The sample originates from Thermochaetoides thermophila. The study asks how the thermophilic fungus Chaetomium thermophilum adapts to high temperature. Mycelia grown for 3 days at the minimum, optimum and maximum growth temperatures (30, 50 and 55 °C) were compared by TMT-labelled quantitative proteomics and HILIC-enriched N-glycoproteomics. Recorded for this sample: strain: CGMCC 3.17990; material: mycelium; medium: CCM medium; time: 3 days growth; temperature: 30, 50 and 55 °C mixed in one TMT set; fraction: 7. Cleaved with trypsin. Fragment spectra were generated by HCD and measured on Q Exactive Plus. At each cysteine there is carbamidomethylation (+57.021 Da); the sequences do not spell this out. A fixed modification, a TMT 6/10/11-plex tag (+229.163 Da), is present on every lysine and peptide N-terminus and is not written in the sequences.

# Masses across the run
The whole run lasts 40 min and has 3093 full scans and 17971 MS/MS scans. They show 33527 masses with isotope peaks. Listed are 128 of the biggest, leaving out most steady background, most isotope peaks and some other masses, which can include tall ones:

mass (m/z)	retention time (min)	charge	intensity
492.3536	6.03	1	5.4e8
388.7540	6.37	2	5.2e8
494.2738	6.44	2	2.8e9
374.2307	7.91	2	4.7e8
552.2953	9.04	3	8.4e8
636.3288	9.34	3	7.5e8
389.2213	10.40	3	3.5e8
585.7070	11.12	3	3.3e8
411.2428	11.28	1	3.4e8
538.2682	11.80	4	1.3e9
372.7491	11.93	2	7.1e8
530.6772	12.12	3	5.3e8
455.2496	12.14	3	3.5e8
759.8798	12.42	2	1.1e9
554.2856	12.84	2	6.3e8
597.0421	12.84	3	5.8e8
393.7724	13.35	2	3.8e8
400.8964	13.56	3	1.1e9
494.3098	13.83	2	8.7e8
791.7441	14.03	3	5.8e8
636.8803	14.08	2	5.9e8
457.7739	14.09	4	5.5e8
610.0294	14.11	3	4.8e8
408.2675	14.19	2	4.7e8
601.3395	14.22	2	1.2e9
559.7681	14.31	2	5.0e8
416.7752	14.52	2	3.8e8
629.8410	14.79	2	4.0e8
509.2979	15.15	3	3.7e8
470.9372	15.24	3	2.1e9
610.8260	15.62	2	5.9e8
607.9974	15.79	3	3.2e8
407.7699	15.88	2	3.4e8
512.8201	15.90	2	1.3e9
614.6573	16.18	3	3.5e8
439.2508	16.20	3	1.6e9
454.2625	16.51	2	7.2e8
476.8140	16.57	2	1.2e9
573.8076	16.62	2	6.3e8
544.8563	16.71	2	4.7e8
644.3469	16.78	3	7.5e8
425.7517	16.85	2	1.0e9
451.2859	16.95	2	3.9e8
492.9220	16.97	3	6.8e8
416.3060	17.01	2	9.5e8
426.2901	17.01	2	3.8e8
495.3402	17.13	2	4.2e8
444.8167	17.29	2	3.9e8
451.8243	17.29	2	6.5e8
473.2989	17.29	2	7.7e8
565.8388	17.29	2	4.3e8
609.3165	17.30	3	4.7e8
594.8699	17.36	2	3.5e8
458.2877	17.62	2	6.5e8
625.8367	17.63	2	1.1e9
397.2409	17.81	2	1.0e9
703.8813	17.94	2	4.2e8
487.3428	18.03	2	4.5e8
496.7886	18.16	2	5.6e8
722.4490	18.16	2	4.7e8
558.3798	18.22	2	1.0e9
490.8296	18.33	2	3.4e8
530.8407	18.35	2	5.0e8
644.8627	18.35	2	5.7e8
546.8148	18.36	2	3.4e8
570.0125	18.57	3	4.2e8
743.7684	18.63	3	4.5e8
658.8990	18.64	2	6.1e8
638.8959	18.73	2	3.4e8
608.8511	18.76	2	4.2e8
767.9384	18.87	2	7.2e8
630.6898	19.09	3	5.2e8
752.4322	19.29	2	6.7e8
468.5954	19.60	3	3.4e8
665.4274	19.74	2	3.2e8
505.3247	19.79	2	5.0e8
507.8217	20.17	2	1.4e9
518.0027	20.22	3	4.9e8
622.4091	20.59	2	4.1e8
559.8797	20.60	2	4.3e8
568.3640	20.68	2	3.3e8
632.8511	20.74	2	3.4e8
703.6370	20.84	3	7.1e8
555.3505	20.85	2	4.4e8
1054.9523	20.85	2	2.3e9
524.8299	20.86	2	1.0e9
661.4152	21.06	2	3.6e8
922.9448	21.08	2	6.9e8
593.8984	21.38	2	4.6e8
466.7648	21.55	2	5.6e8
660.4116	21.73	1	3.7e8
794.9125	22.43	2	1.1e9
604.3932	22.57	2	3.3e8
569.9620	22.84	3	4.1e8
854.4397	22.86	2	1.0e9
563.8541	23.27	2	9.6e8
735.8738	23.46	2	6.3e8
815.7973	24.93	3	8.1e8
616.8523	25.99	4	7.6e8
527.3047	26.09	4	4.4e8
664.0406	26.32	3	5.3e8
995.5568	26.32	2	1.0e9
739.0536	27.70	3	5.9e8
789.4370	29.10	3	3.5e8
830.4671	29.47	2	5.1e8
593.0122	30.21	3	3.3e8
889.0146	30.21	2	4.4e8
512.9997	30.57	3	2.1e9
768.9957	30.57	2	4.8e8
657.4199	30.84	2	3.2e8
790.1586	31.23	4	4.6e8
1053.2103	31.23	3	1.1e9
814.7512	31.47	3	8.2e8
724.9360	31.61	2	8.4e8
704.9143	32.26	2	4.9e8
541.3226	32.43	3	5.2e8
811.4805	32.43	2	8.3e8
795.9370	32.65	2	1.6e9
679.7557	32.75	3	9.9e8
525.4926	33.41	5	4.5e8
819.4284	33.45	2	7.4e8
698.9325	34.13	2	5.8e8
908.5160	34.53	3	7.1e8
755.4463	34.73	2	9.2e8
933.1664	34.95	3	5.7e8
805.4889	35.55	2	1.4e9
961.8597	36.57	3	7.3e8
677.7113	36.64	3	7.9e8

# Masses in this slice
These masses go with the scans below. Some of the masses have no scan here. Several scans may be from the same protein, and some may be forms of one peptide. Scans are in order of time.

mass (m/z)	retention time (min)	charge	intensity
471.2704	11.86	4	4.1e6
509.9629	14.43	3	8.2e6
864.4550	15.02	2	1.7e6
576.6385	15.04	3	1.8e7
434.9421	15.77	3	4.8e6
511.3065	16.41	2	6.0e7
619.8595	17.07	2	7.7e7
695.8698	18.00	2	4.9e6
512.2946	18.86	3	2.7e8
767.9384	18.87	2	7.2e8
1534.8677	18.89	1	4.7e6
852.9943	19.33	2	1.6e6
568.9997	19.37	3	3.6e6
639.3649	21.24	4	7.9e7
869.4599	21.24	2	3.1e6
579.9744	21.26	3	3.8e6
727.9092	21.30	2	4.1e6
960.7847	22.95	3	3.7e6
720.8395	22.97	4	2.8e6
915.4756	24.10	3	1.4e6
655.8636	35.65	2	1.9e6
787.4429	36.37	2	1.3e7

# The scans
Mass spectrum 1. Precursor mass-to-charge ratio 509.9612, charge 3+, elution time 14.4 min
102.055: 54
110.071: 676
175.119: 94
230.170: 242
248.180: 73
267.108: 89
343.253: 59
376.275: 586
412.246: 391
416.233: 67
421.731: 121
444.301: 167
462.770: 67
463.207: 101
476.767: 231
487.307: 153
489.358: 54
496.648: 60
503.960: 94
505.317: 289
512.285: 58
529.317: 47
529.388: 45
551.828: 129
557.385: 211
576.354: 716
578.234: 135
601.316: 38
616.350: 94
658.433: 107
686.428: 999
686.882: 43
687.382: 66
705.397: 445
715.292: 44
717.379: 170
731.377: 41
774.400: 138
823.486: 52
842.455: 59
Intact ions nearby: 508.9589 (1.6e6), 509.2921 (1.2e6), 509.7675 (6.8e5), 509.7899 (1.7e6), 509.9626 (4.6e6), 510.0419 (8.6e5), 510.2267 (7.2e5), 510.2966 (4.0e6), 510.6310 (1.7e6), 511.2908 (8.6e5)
Identified fragments: 376.275 -> y1; 505.317 -> y2; 576.354 -> y3; 705.397 -> y4; 842.455 -> y5; 421.731 -> y5++; 343.253 -> b1; 444.301 -> b2; 557.385 -> b3; 686.428 -> b4; 823.486 -> b5; 412.246 -> b5++; 476.767 -> b6++; 512.285 -> b7++; 487.307 -> y2-H2O; 687.382 -> y4-H2O; 529.388 -> a3; 658.433 -> a4; 503.960 -> precursor-H2O+++; 267.108 -> int. EH; 102.055 -> imm. E; 110.071 -> imm. H; 230.170 -> tag ion
Proposed sequence: LTIEHEAEK
Confidence in the match: very high
Protein: Putative cell fusion protein (CTHT_0014600, G0S1S1, Chaetomium thermophilum)

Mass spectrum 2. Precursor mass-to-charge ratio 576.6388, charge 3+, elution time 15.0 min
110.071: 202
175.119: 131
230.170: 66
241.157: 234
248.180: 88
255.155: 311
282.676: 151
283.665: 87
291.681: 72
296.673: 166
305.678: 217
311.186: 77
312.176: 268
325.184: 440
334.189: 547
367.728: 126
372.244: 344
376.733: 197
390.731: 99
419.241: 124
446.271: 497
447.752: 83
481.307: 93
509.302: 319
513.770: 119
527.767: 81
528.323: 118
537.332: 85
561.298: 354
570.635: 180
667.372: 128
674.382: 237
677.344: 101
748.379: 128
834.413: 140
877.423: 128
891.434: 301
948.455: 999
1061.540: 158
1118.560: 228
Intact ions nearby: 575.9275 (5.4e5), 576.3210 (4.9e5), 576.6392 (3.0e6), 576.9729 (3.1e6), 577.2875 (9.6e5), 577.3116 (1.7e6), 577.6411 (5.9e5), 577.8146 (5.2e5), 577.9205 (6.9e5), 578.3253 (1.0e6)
Identified fragments: 175.119 -> y1; 446.271 -> y4; 561.298 -> y5; 674.382 -> y6; 834.413 -> y7; 891.434 -> y8; 948.455 -> y9; 1061.540 -> y10; 1118.560 -> y11; 372.244 -> b2; 509.302 -> b3; 255.155 -> b3++; 305.678 -> b4++; 667.372 -> b5; 334.189 -> b5++; 390.731 -> b6++; 419.241 -> b7++; 447.752 -> b8++; 527.767 -> b9++; 296.673 -> b4-H2O++; 325.184 -> b5-H2O++; 481.307 -> a3; 570.635 -> precursor-H2O+++; 110.071 -> imm. H; 230.170 -> tag ion
Proposed sequence: AAHTGLGGCIDGTLR
Confidence in the match: very high
Protein: Alcohol dehydrogenase-like protein (CTHT_0049370, G0SB93, Chaetomium thermophilum)

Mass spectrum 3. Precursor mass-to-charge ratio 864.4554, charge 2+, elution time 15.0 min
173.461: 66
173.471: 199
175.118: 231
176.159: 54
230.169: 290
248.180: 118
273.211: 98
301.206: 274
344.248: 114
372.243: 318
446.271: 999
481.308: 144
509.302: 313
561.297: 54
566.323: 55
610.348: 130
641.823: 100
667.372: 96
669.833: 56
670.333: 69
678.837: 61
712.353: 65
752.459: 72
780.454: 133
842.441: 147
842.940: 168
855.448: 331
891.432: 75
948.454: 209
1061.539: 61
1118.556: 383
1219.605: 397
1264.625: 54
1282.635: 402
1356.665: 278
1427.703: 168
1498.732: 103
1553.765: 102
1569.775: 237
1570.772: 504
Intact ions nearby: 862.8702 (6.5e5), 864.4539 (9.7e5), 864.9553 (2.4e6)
Same neutral mass as scan 2, at another charge and at about the same time. Recurring here: that scan's b5, y1, y4, y5, y8, y9, y10 and y11.
Identified fragments: 175.118 -> y1; 446.271 -> y4; 561.297 -> y5; 891.432 -> y8; 948.454 -> y9; 1061.539 -> y10; 1118.556 -> y11; 1219.605 -> y12; 1356.665 -> y13; 678.837 -> y13++; 1427.703 -> y14; 301.206 -> b1; 372.243 -> b2; 509.302 -> b3; 610.348 -> b4; 667.372 -> b5; 780.454 -> b6; 1282.635 -> b11; 641.823 -> b11++; 670.333 -> b12++; 669.833 -> y13-H2O++; 1264.625 -> b11-H2O; 273.211 -> a1; 344.248 -> a2; 481.308 -> a3; 752.459 -> a6; 855.448 -> precursor-H2O++; 230.169 -> tag ion
Proposed sequence: AAHTGLGGCIDGTLR
Confidence in the match: very high
Protein: Alcohol dehydrogenase-like protein (CTHT_0049370, G0SB93, Chaetomium thermophilum)

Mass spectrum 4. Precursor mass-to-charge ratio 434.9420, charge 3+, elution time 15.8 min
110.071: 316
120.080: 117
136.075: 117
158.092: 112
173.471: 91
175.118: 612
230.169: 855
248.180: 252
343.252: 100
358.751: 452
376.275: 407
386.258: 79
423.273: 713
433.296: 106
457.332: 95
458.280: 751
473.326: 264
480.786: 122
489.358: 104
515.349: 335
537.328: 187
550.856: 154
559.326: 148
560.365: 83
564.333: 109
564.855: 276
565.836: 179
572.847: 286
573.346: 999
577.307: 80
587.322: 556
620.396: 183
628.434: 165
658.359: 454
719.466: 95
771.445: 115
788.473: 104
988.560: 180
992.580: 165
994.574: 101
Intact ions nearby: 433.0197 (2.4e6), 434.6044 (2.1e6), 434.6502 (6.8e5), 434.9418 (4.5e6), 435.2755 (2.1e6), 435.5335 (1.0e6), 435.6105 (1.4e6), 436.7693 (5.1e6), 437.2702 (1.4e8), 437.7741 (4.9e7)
Identified fragments: 175.118 -> y1; 358.751 -> y4++; 423.273 -> y5++; 480.786 -> y6++; 343.252 -> b1; 458.280 -> b2; 587.322 -> b3; 658.359 -> b4; 771.445 -> b5; 564.855 -> b6++; 158.092 -> y1-NH3; 515.349 -> y2-NH3; 628.434 -> y3-NH3; 559.326 -> a3; 230.169 -> tag ion
Proposed sequence: LDEALKR
Confidence in the match: high
Protein: Putative ubiquitin fusion degradation protein (CTHT_0001560, G0RZ35, Chaetomium thermophilum)

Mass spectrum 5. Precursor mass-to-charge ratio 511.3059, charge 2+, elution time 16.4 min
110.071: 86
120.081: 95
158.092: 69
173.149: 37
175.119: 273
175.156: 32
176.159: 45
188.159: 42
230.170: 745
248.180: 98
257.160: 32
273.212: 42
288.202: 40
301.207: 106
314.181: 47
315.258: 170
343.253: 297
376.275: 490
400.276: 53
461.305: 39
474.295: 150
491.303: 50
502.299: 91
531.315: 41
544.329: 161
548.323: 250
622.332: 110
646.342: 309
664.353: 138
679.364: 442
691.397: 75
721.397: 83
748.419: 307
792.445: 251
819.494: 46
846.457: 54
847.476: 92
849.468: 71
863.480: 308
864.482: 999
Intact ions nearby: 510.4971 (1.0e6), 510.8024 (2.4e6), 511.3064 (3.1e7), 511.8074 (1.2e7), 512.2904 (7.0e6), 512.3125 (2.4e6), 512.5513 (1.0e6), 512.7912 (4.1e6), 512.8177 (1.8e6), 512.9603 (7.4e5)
Identified fragments: 175.119 -> y1; 622.332 -> y6; 721.397 -> y7; 301.207 -> b1; 400.276 -> b2; 544.329 -> b4; 691.397 -> b5; 748.419 -> b6; 158.092 -> y1-NH3; 257.160 -> y2-NH3; 314.181 -> y3-NH3; 273.212 -> a1; 502.299 -> precursor-H2O++; 120.081 -> imm. F; 230.170 -> tag ion
Proposed sequence: AVGSFGVR
Confidence in the match: high
Protein: Protein transport protein SFT2 (CTHT_0009930, G0S0G4, Chaetomium thermophilum)

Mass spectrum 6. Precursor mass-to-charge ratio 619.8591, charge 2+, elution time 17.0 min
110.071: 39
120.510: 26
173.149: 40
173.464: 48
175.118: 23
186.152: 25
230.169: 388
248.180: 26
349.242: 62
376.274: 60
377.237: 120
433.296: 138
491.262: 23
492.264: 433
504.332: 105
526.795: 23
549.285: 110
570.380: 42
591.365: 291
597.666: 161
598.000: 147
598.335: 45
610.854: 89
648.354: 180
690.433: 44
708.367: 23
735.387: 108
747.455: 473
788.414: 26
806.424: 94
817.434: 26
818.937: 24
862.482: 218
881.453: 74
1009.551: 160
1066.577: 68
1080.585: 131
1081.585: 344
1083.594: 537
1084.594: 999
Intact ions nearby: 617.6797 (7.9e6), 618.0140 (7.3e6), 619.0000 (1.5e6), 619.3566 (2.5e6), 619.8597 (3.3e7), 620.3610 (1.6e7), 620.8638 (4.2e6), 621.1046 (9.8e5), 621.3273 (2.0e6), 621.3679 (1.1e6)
Identified fragments: 376.274 -> y1; 433.296 -> y2; 504.332 -> y3; 591.365 -> y4; 690.433 -> y5; 747.455 -> y6; 862.482 -> y7; 377.237 -> b1; 492.264 -> b2; 549.285 -> b3; 648.354 -> b4; 735.387 -> b5; 806.424 -> b6; 788.414 -> b6-H2O; 349.242 -> a1; 610.854 -> precursor-H2O++; 230.169 -> tag ion
Proposed sequence: FDGVSAGK
Confidence in the match: very high
Protein: Hydroxymethylglutaryl-CoA synthase (CTHT_0043740, G0S8X1, Chaetomium thermophilum)

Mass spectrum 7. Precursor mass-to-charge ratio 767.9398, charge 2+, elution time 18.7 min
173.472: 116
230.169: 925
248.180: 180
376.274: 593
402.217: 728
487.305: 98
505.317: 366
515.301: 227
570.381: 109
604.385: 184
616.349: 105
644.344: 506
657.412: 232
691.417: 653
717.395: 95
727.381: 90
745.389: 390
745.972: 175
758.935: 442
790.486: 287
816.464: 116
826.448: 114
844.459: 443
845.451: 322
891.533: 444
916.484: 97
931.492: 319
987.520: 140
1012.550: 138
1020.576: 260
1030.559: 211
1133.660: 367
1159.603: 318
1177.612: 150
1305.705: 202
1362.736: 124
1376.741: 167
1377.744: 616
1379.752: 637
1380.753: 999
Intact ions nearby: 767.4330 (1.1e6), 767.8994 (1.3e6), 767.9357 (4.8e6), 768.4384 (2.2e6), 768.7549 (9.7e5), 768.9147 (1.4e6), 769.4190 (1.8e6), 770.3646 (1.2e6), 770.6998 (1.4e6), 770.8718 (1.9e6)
Identified fragments: 376.274 -> y1; 505.317 -> y2; 604.385 -> y3; 691.417 -> y4; 790.486 -> y5; 891.533 -> y6; 1020.576 -> y7; 1133.660 -> y8; 402.217 -> b2; 515.301 -> b3; 644.344 -> b4; 745.389 -> b5; 844.459 -> b6; 931.492 -> b7; 1030.559 -> b8; 1159.603 -> b9; 727.381 -> b5-H2O; 826.448 -> b6-H2O; 1012.550 -> b8-H2O; 487.305 -> a3; 616.349 -> a4; 717.395 -> a5; 816.464 -> a6; 758.935 -> precursor-H2O++; 230.169 -> tag ion
Proposed sequence: GDLETVSVEK
Confidence in the match: very high
Protein: Putative oxysterol binding protein (CTHT_0010330, G0S0K4, Chaetomium thermophilum)

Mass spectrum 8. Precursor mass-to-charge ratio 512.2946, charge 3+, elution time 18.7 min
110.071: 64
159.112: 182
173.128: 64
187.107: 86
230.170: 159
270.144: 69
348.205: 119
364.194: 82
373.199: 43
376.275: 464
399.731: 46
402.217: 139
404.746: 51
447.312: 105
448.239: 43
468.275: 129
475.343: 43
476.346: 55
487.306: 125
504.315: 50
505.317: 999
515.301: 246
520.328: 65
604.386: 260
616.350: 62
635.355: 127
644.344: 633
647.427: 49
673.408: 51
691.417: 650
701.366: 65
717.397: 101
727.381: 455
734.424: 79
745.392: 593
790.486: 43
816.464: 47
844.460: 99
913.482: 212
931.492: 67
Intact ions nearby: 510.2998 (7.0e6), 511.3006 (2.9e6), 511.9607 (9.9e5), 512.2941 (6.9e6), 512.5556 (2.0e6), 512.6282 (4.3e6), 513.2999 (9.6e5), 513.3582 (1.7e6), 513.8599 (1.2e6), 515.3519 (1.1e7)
Same neutral mass as scan 7, at another charge and at about the same time. Recurring here: that scan's b5, b6, b7, y1, y2, y3, y4 and y5.
Identified fragments: 376.275 -> y1; 505.317 -> y2; 604.386 -> y3; 691.417 -> y4; 790.486 -> y5; 402.217 -> b2; 515.301 -> b3; 644.344 -> b4; 745.392 -> b5; 844.460 -> b6; 931.492 -> b7; 673.408 -> y4-H2O; 727.381 -> b5-H2O; 913.482 -> b7-H2O; 487.306 -> a3; 616.350 -> a4; 717.397 -> a5; 816.464 -> a6; 159.112 -> int. VS-CO; 187.107 -> int. VS; 230.170 -> tag ion
Proposed sequence: GDLETVSVEK
Confidence in the match: very high
Protein: Putative oxysterol binding protein (CTHT_0010330, G0S0K4, Chaetomium thermophilum)

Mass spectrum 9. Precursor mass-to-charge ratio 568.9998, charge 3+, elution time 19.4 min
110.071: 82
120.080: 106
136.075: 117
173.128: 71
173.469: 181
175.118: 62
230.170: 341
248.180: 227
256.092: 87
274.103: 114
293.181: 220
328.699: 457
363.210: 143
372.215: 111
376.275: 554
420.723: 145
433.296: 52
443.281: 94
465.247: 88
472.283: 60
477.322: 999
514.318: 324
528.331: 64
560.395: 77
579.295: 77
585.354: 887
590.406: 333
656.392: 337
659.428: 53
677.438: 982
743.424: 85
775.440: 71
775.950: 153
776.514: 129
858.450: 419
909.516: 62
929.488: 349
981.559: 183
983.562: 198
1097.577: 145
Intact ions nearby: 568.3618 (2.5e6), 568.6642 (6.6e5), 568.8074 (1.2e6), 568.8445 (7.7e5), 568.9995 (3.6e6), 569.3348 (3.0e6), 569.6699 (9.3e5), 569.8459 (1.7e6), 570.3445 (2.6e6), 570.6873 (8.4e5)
Identified fragments: 376.275 -> y1; 477.322 -> y2; 590.406 -> y3; 677.438 -> y4; 776.514 -> y5; 443.281 -> b3; 514.318 -> b4; 585.354 -> b5; 656.392 -> b6; 743.424 -> b7; 858.450 -> b8; 929.488 -> b9; 659.428 -> y4-H2O; 1097.577 -> b11-H2O; 256.092 -> int. ASN(deam)-H2O; 274.103 -> int. ASN(deam); 230.170 -> tag ion
Proposed sequence: AAAAAASN(deam)AVSITK
Confidence in the match: very high
Protein: NADH-ubiquinone oxidoreductase-like protein (CTHT_0063510, G0SEF0, Chaetomium thermophilum)

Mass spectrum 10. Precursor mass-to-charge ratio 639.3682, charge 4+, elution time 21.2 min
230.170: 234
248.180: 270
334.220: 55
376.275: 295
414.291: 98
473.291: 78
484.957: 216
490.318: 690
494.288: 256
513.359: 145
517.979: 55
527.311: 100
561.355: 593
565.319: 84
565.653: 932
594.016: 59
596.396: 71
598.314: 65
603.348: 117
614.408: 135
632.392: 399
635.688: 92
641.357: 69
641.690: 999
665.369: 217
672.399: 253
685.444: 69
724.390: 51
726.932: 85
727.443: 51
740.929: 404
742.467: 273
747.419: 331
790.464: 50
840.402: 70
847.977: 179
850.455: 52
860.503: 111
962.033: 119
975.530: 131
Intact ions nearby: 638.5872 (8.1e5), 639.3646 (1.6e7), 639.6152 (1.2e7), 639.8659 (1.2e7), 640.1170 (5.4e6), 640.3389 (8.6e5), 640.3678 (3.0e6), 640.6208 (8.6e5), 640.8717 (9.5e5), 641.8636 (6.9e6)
Identified fragments: 376.275 -> y1; 561.355 -> y3; 632.392 -> y4; 747.419 -> y5; 414.291 -> b2; 603.348 -> b12+++; 962.033 -> b13++; 641.690 -> b13+++; 665.369 -> b14+++; 230.170 -> tag ion
Proposed sequence: IAKVDDEHARITDANAK
Confidence in the match: moderate
Alternative assignments: IAKVDDEHARITDAANK - very low
Protein: Ubiquitination network signaling protein (CTHT_0068530, G0SH34, Chaetomium thermophilum), if the peptide is right

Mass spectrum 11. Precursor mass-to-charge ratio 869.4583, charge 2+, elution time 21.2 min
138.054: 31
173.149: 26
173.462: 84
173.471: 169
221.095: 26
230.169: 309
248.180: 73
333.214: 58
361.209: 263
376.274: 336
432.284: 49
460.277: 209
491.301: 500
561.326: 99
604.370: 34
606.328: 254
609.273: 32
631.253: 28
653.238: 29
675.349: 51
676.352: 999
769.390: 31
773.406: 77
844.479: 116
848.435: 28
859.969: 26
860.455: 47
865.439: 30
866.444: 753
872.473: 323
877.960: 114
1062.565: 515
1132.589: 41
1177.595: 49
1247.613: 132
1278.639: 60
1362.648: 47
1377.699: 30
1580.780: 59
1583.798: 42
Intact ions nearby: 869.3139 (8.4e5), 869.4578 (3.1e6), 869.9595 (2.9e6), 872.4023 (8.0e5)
Identified fragments: 376.274 -> y1; 491.301 -> y2; 606.328 -> y3; 769.390 -> y4; 866.444 -> y5; 1062.565 -> y7; 1177.595 -> y8; 1278.639 -> y9; 1377.699 -> y10; 361.209 -> b1; 460.277 -> b2; 561.326 -> b3; 676.352 -> b4; 773.406 -> b5; 872.473 -> b6; 1132.589 -> b8; 1247.613 -> b9; 1362.648 -> b10; 848.435 -> y5-H2O; 333.214 -> a1; 432.284 -> a2; 844.479 -> a6; 860.455 -> precursor-H2O++; 230.169 -> tag ion
Proposed sequence: MVTDPVPYN(deam)DK
Confidence in the match: very high
Protein: Isocitrate dehydrogenase [NAD] subunit 2, mitochondrial (CTHT_0033640, G0S5U4, Chaetomium thermophilum)

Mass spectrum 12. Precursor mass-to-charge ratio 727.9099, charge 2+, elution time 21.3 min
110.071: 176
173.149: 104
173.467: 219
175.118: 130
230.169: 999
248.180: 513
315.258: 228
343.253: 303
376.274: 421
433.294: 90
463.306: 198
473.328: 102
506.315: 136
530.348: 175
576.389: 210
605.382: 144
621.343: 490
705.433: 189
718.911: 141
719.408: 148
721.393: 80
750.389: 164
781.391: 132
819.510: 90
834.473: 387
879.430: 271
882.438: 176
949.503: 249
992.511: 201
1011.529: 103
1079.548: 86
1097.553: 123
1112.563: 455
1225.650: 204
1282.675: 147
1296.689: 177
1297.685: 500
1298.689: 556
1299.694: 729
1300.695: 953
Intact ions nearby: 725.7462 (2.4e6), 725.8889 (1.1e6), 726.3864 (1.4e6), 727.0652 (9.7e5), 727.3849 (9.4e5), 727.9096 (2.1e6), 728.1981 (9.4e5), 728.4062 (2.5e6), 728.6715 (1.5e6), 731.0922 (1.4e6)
Identified fragments: 376.274 -> y1; 463.306 -> y2; 576.389 -> y3; 705.433 -> y4; 834.473 -> y5; 949.503 -> y6; 1112.563 -> y7; 343.253 -> b1; 506.315 -> b2; 621.343 -> b3; 750.389 -> b4; 879.430 -> b5; 992.511 -> b6; 1079.548 -> b7; 315.258 -> a1; 718.911 -> precursor-H2O++; 230.169 -> tag ion; 719.408 -> precursor-H2O++ isotope
Proposed sequence: LYDEELSK
Confidence in the match: very high
Protein: Uncharacterized protein (CTHT_0000940, G0RYX7, Chaetomium thermophilum)

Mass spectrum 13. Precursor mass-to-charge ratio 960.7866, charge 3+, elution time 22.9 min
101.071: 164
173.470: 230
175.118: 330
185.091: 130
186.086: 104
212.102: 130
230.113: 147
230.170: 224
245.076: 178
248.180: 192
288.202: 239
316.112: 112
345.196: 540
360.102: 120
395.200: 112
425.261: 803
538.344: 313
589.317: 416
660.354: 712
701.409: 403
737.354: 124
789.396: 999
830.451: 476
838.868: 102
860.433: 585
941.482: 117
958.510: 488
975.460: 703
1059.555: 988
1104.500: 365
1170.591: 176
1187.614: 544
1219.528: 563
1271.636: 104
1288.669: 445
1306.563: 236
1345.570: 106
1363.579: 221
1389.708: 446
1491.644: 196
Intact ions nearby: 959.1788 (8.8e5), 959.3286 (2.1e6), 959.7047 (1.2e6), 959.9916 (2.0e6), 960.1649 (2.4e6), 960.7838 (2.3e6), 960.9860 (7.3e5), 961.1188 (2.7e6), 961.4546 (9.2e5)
Identified fragments: 175.118 -> y1; 288.202 -> y2; 425.261 -> y3; 538.344 -> y4; 701.409 -> y5; 830.451 -> y6; 958.510 -> y7; 1059.555 -> y8; 1187.614 -> y9; 1288.669 -> y10; 1389.708 -> y11; 345.196 -> b1; 589.317 -> b3; 660.354 -> b4; 789.396 -> b5; 860.433 -> b6; 975.460 -> b7; 1104.500 -> b8; 1219.528 -> b9; 1306.563 -> b10; 1363.579 -> b11; 1491.644 -> b12; 941.482 -> y7-NH3; 1170.591 -> y9-NH3; 1271.636 -> y10-NH3; 1345.570 -> b11-H2O; 186.086 -> int. GQ; 212.102 -> int. QT-H2O; 230.113 -> int. QT; 245.076 -> int. DE; 316.112 -> int. EAD; 360.102 -> int. DED; 101.071 -> imm. Q; 230.170 -> tag ion
Proposed sequence: DPFAEADEDSGQTTQTQEYIHIR
Confidence in the match: very high
Protein: SUI1 domain-containing protein (CTHT_0011990, G0S115, Chaetomium thermophilum)

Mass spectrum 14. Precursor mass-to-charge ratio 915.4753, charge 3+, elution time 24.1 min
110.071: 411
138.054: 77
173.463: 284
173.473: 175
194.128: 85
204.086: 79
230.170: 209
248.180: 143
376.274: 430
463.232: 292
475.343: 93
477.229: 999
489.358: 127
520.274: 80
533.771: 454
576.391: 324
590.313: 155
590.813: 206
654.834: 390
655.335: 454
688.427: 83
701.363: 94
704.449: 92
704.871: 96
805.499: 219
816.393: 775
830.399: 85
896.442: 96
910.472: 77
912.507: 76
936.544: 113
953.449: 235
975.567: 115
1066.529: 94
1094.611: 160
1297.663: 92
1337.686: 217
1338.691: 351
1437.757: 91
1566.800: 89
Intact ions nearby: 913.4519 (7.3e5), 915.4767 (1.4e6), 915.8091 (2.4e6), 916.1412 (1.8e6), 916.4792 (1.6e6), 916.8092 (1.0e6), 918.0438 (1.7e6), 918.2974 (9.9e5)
Identified fragments: 376.274 -> y1; 489.358 -> y2; 576.391 -> y3; 704.449 -> y4; 805.499 -> y5; 936.544 -> y6; 1094.611 -> y8; 1337.686 -> y11; 701.363 -> b5; 816.393 -> b6; 953.449 -> b7; 477.229 -> b7++; 1066.529 -> b8; 533.771 -> b8++; 590.313 -> b9++; 654.834 -> b10++; 110.071 -> imm. H; 230.170 -> tag ion; 590.813 -> b9++ isotope; 655.335 -> b10++ isotope; 1338.691 -> y11 isotope
Proposed sequence: GEEGVDHIIEVGGEGTMTQSLK
Confidence in the match: very high
Protein: Alcohol dehydrogenase-like protein (CTHT_0049370, G0SB93, Chaetomium thermophilum)

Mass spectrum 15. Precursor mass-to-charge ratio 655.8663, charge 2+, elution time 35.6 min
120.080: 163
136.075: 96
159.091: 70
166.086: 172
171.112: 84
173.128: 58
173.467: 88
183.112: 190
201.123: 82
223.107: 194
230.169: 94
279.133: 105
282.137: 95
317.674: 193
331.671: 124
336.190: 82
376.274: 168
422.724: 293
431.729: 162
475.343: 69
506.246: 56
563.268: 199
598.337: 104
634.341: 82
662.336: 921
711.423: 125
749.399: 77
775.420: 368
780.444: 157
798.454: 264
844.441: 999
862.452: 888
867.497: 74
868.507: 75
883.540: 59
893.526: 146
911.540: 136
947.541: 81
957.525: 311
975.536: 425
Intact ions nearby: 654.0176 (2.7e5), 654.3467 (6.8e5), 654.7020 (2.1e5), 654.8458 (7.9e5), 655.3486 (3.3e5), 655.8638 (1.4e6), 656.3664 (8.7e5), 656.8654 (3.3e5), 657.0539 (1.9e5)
Identified fragments: 166.086 -> y1; 223.107 -> y2; 336.190 -> y3; 506.246 -> b2; 563.268 -> b3; 662.336 -> b4; 775.420 -> b5; 862.452 -> b6; 975.536 -> b7; 598.337 -> b4-CH4SO; 711.423 -> b5-CH4SO; 798.454 -> b6-CH4SO; 844.441 -> b6-H2O; 911.540 -> b7-CH4SO; 957.525 -> b7-H2O; 634.341 -> a4; 947.541 -> a7; 171.112 -> int. IG; 173.128 -> int. IS-CO; 183.112 -> int. IS-H2O; 201.123 -> int. IS; 120.080 -> imm. F; 230.169 -> tag ion
Proposed sequence: M(ox)EGVISIIGF
Confidence in the match: very high
Protein: Alcohol dehydrogenase-like protein (CTHT_0049370, G0SB93, Chaetomium thermophilum)

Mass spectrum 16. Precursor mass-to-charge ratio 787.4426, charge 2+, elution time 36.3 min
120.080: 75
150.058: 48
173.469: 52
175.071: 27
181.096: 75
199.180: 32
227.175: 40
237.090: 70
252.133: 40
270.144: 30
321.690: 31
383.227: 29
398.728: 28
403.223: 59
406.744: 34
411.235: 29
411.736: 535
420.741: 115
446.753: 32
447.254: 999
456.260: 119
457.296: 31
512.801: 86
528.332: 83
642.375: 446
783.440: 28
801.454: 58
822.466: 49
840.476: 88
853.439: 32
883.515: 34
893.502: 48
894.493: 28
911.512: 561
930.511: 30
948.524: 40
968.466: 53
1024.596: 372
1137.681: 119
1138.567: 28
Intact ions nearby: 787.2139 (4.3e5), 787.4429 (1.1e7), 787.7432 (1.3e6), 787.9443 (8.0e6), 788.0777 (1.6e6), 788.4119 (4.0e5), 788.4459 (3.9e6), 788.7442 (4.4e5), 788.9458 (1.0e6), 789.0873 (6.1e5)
Identified fragments: 150.058 -> y1; 237.090 -> y2; 457.296 -> b2; 528.332 -> b3; 642.375 -> b4; 840.476 -> b6; 911.512 -> b7; 1024.596 -> b8; 1137.681 -> b9; 822.466 -> b6-H2O; 893.502 -> b7-H2O; 894.493 -> b7-NH3; 883.515 -> a7; 175.071 -> int. SS; 199.180 -> int. LL-CO; 227.175 -> int. LL; 252.133 -> int. PTA-H2O; 270.144 -> int. PTA; 383.227 -> int. PTAL
Proposed sequence: NLANPTALLLSSM
Confidence in the match: very high
Protein: Isocitrate dehydrogenase [NAD] subunit 2, mitochondrial (CTHT_0033640, G0S5U4, Chaetomium thermophilum)

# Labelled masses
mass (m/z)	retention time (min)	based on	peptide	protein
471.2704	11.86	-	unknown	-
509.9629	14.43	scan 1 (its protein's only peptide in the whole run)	LTIEHEAEK	Putative cell fusion protein (G0S1S1) (rests on one peptide)
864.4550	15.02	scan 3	AAHTGLGGCIDGTLR	Alcohol dehydrogenase-like protein (G0SB93)
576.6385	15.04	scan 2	AAHTGLGGCIDGTLR	Alcohol dehydrogenase-like protein (G0SB93)
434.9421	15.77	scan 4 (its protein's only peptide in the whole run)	LDEALKR	Putative ubiquitin fusion degradation protein (G0RZ35) (rests on one peptide)
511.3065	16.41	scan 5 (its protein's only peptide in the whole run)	AVGSFGVR	Protein transport protein SFT2 (G0S0G4) (rests on one peptide)
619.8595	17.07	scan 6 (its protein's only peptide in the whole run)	FDGVSAGK	Hydroxymethylglutaryl-CoA synthase (G0S8X1) (rests on one peptide)
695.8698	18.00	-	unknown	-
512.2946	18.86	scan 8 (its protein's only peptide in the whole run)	GDLETVSVEK	Putative oxysterol binding protein (G0S0K4) (rests on one peptide)
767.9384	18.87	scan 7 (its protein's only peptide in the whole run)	GDLETVSVEK	Putative oxysterol binding protein (G0S0K4) (rests on one peptide)
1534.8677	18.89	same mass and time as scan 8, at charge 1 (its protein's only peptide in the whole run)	GDLETVSVEK	Putative oxysterol binding protein (G0S0K4) (rests on one peptide)
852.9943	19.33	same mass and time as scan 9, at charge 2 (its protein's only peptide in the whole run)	AAAAAASN(deam)AVSITK	NADH-ubiquinone oxidoreductase-like protein (G0SEF0) (rests on one peptide)
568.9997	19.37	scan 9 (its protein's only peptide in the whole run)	AAAAAASN(deam)AVSITK	NADH-ubiquinone oxidoreductase-like protein (G0SEF0) (rests on one peptide)
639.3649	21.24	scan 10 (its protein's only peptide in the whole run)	IAKVDDEHARITDANAK (uncertain)	Ubiquitination network signaling protein (G0SH34), if the peptide is right (rests on one peptide)
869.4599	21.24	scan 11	MVTDPVPYN(deam)DK	Isocitrate dehydrogenase [NAD] subunit 2, mitochondrial (G0S5U4)
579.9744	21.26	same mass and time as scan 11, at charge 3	MVTDPVPYN(deam)DK	Isocitrate dehydrogenase [NAD] subunit 2, mitochondrial (G0S5U4)
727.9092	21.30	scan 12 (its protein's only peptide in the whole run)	LYDEELSK	Uncharacterized protein (G0RYX7) (rests on one peptide)
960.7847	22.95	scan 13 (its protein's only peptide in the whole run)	DPFAEADEDSGQTTQTQEYIHIR	SUI1 domain-containing protein (G0S115) (rests on one peptide)
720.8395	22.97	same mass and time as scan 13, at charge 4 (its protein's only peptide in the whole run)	DPFAEADEDSGQTTQTQEYIHIR	SUI1 domain-containing protein (G0S115) (rests on one peptide)
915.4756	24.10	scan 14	GEEGVDHIIEVGGEGTMTQSLK	Alcohol dehydrogenase-like protein (G0SB93)
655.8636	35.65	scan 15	M(ox)EGVISIIGF	Alcohol dehydrogenase-like protein (G0SB93)
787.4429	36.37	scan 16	NLANPTALLLSSM	Isocitrate dehydrogenase [NAD] subunit 2, mitochondrial (G0S5U4)

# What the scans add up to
- Scans 2, 3, 14 and 15: 3 peptides of Alcohol dehydrogenase-like protein (CTHT_0049370, G0SB93, Chaetomium thermophilum). These scans cover residues 109-123, 234-255 and 259-268 of its 346 residues.
- Scans 11 and 16: 2 peptides of Isocitrate dehydrogenase [NAD] subunit 2, mitochondrial (CTHT_0033640, G0S5U4, Chaetomium thermophilum). These scans cover residues 258-268 and 320-332 of its 382 residues.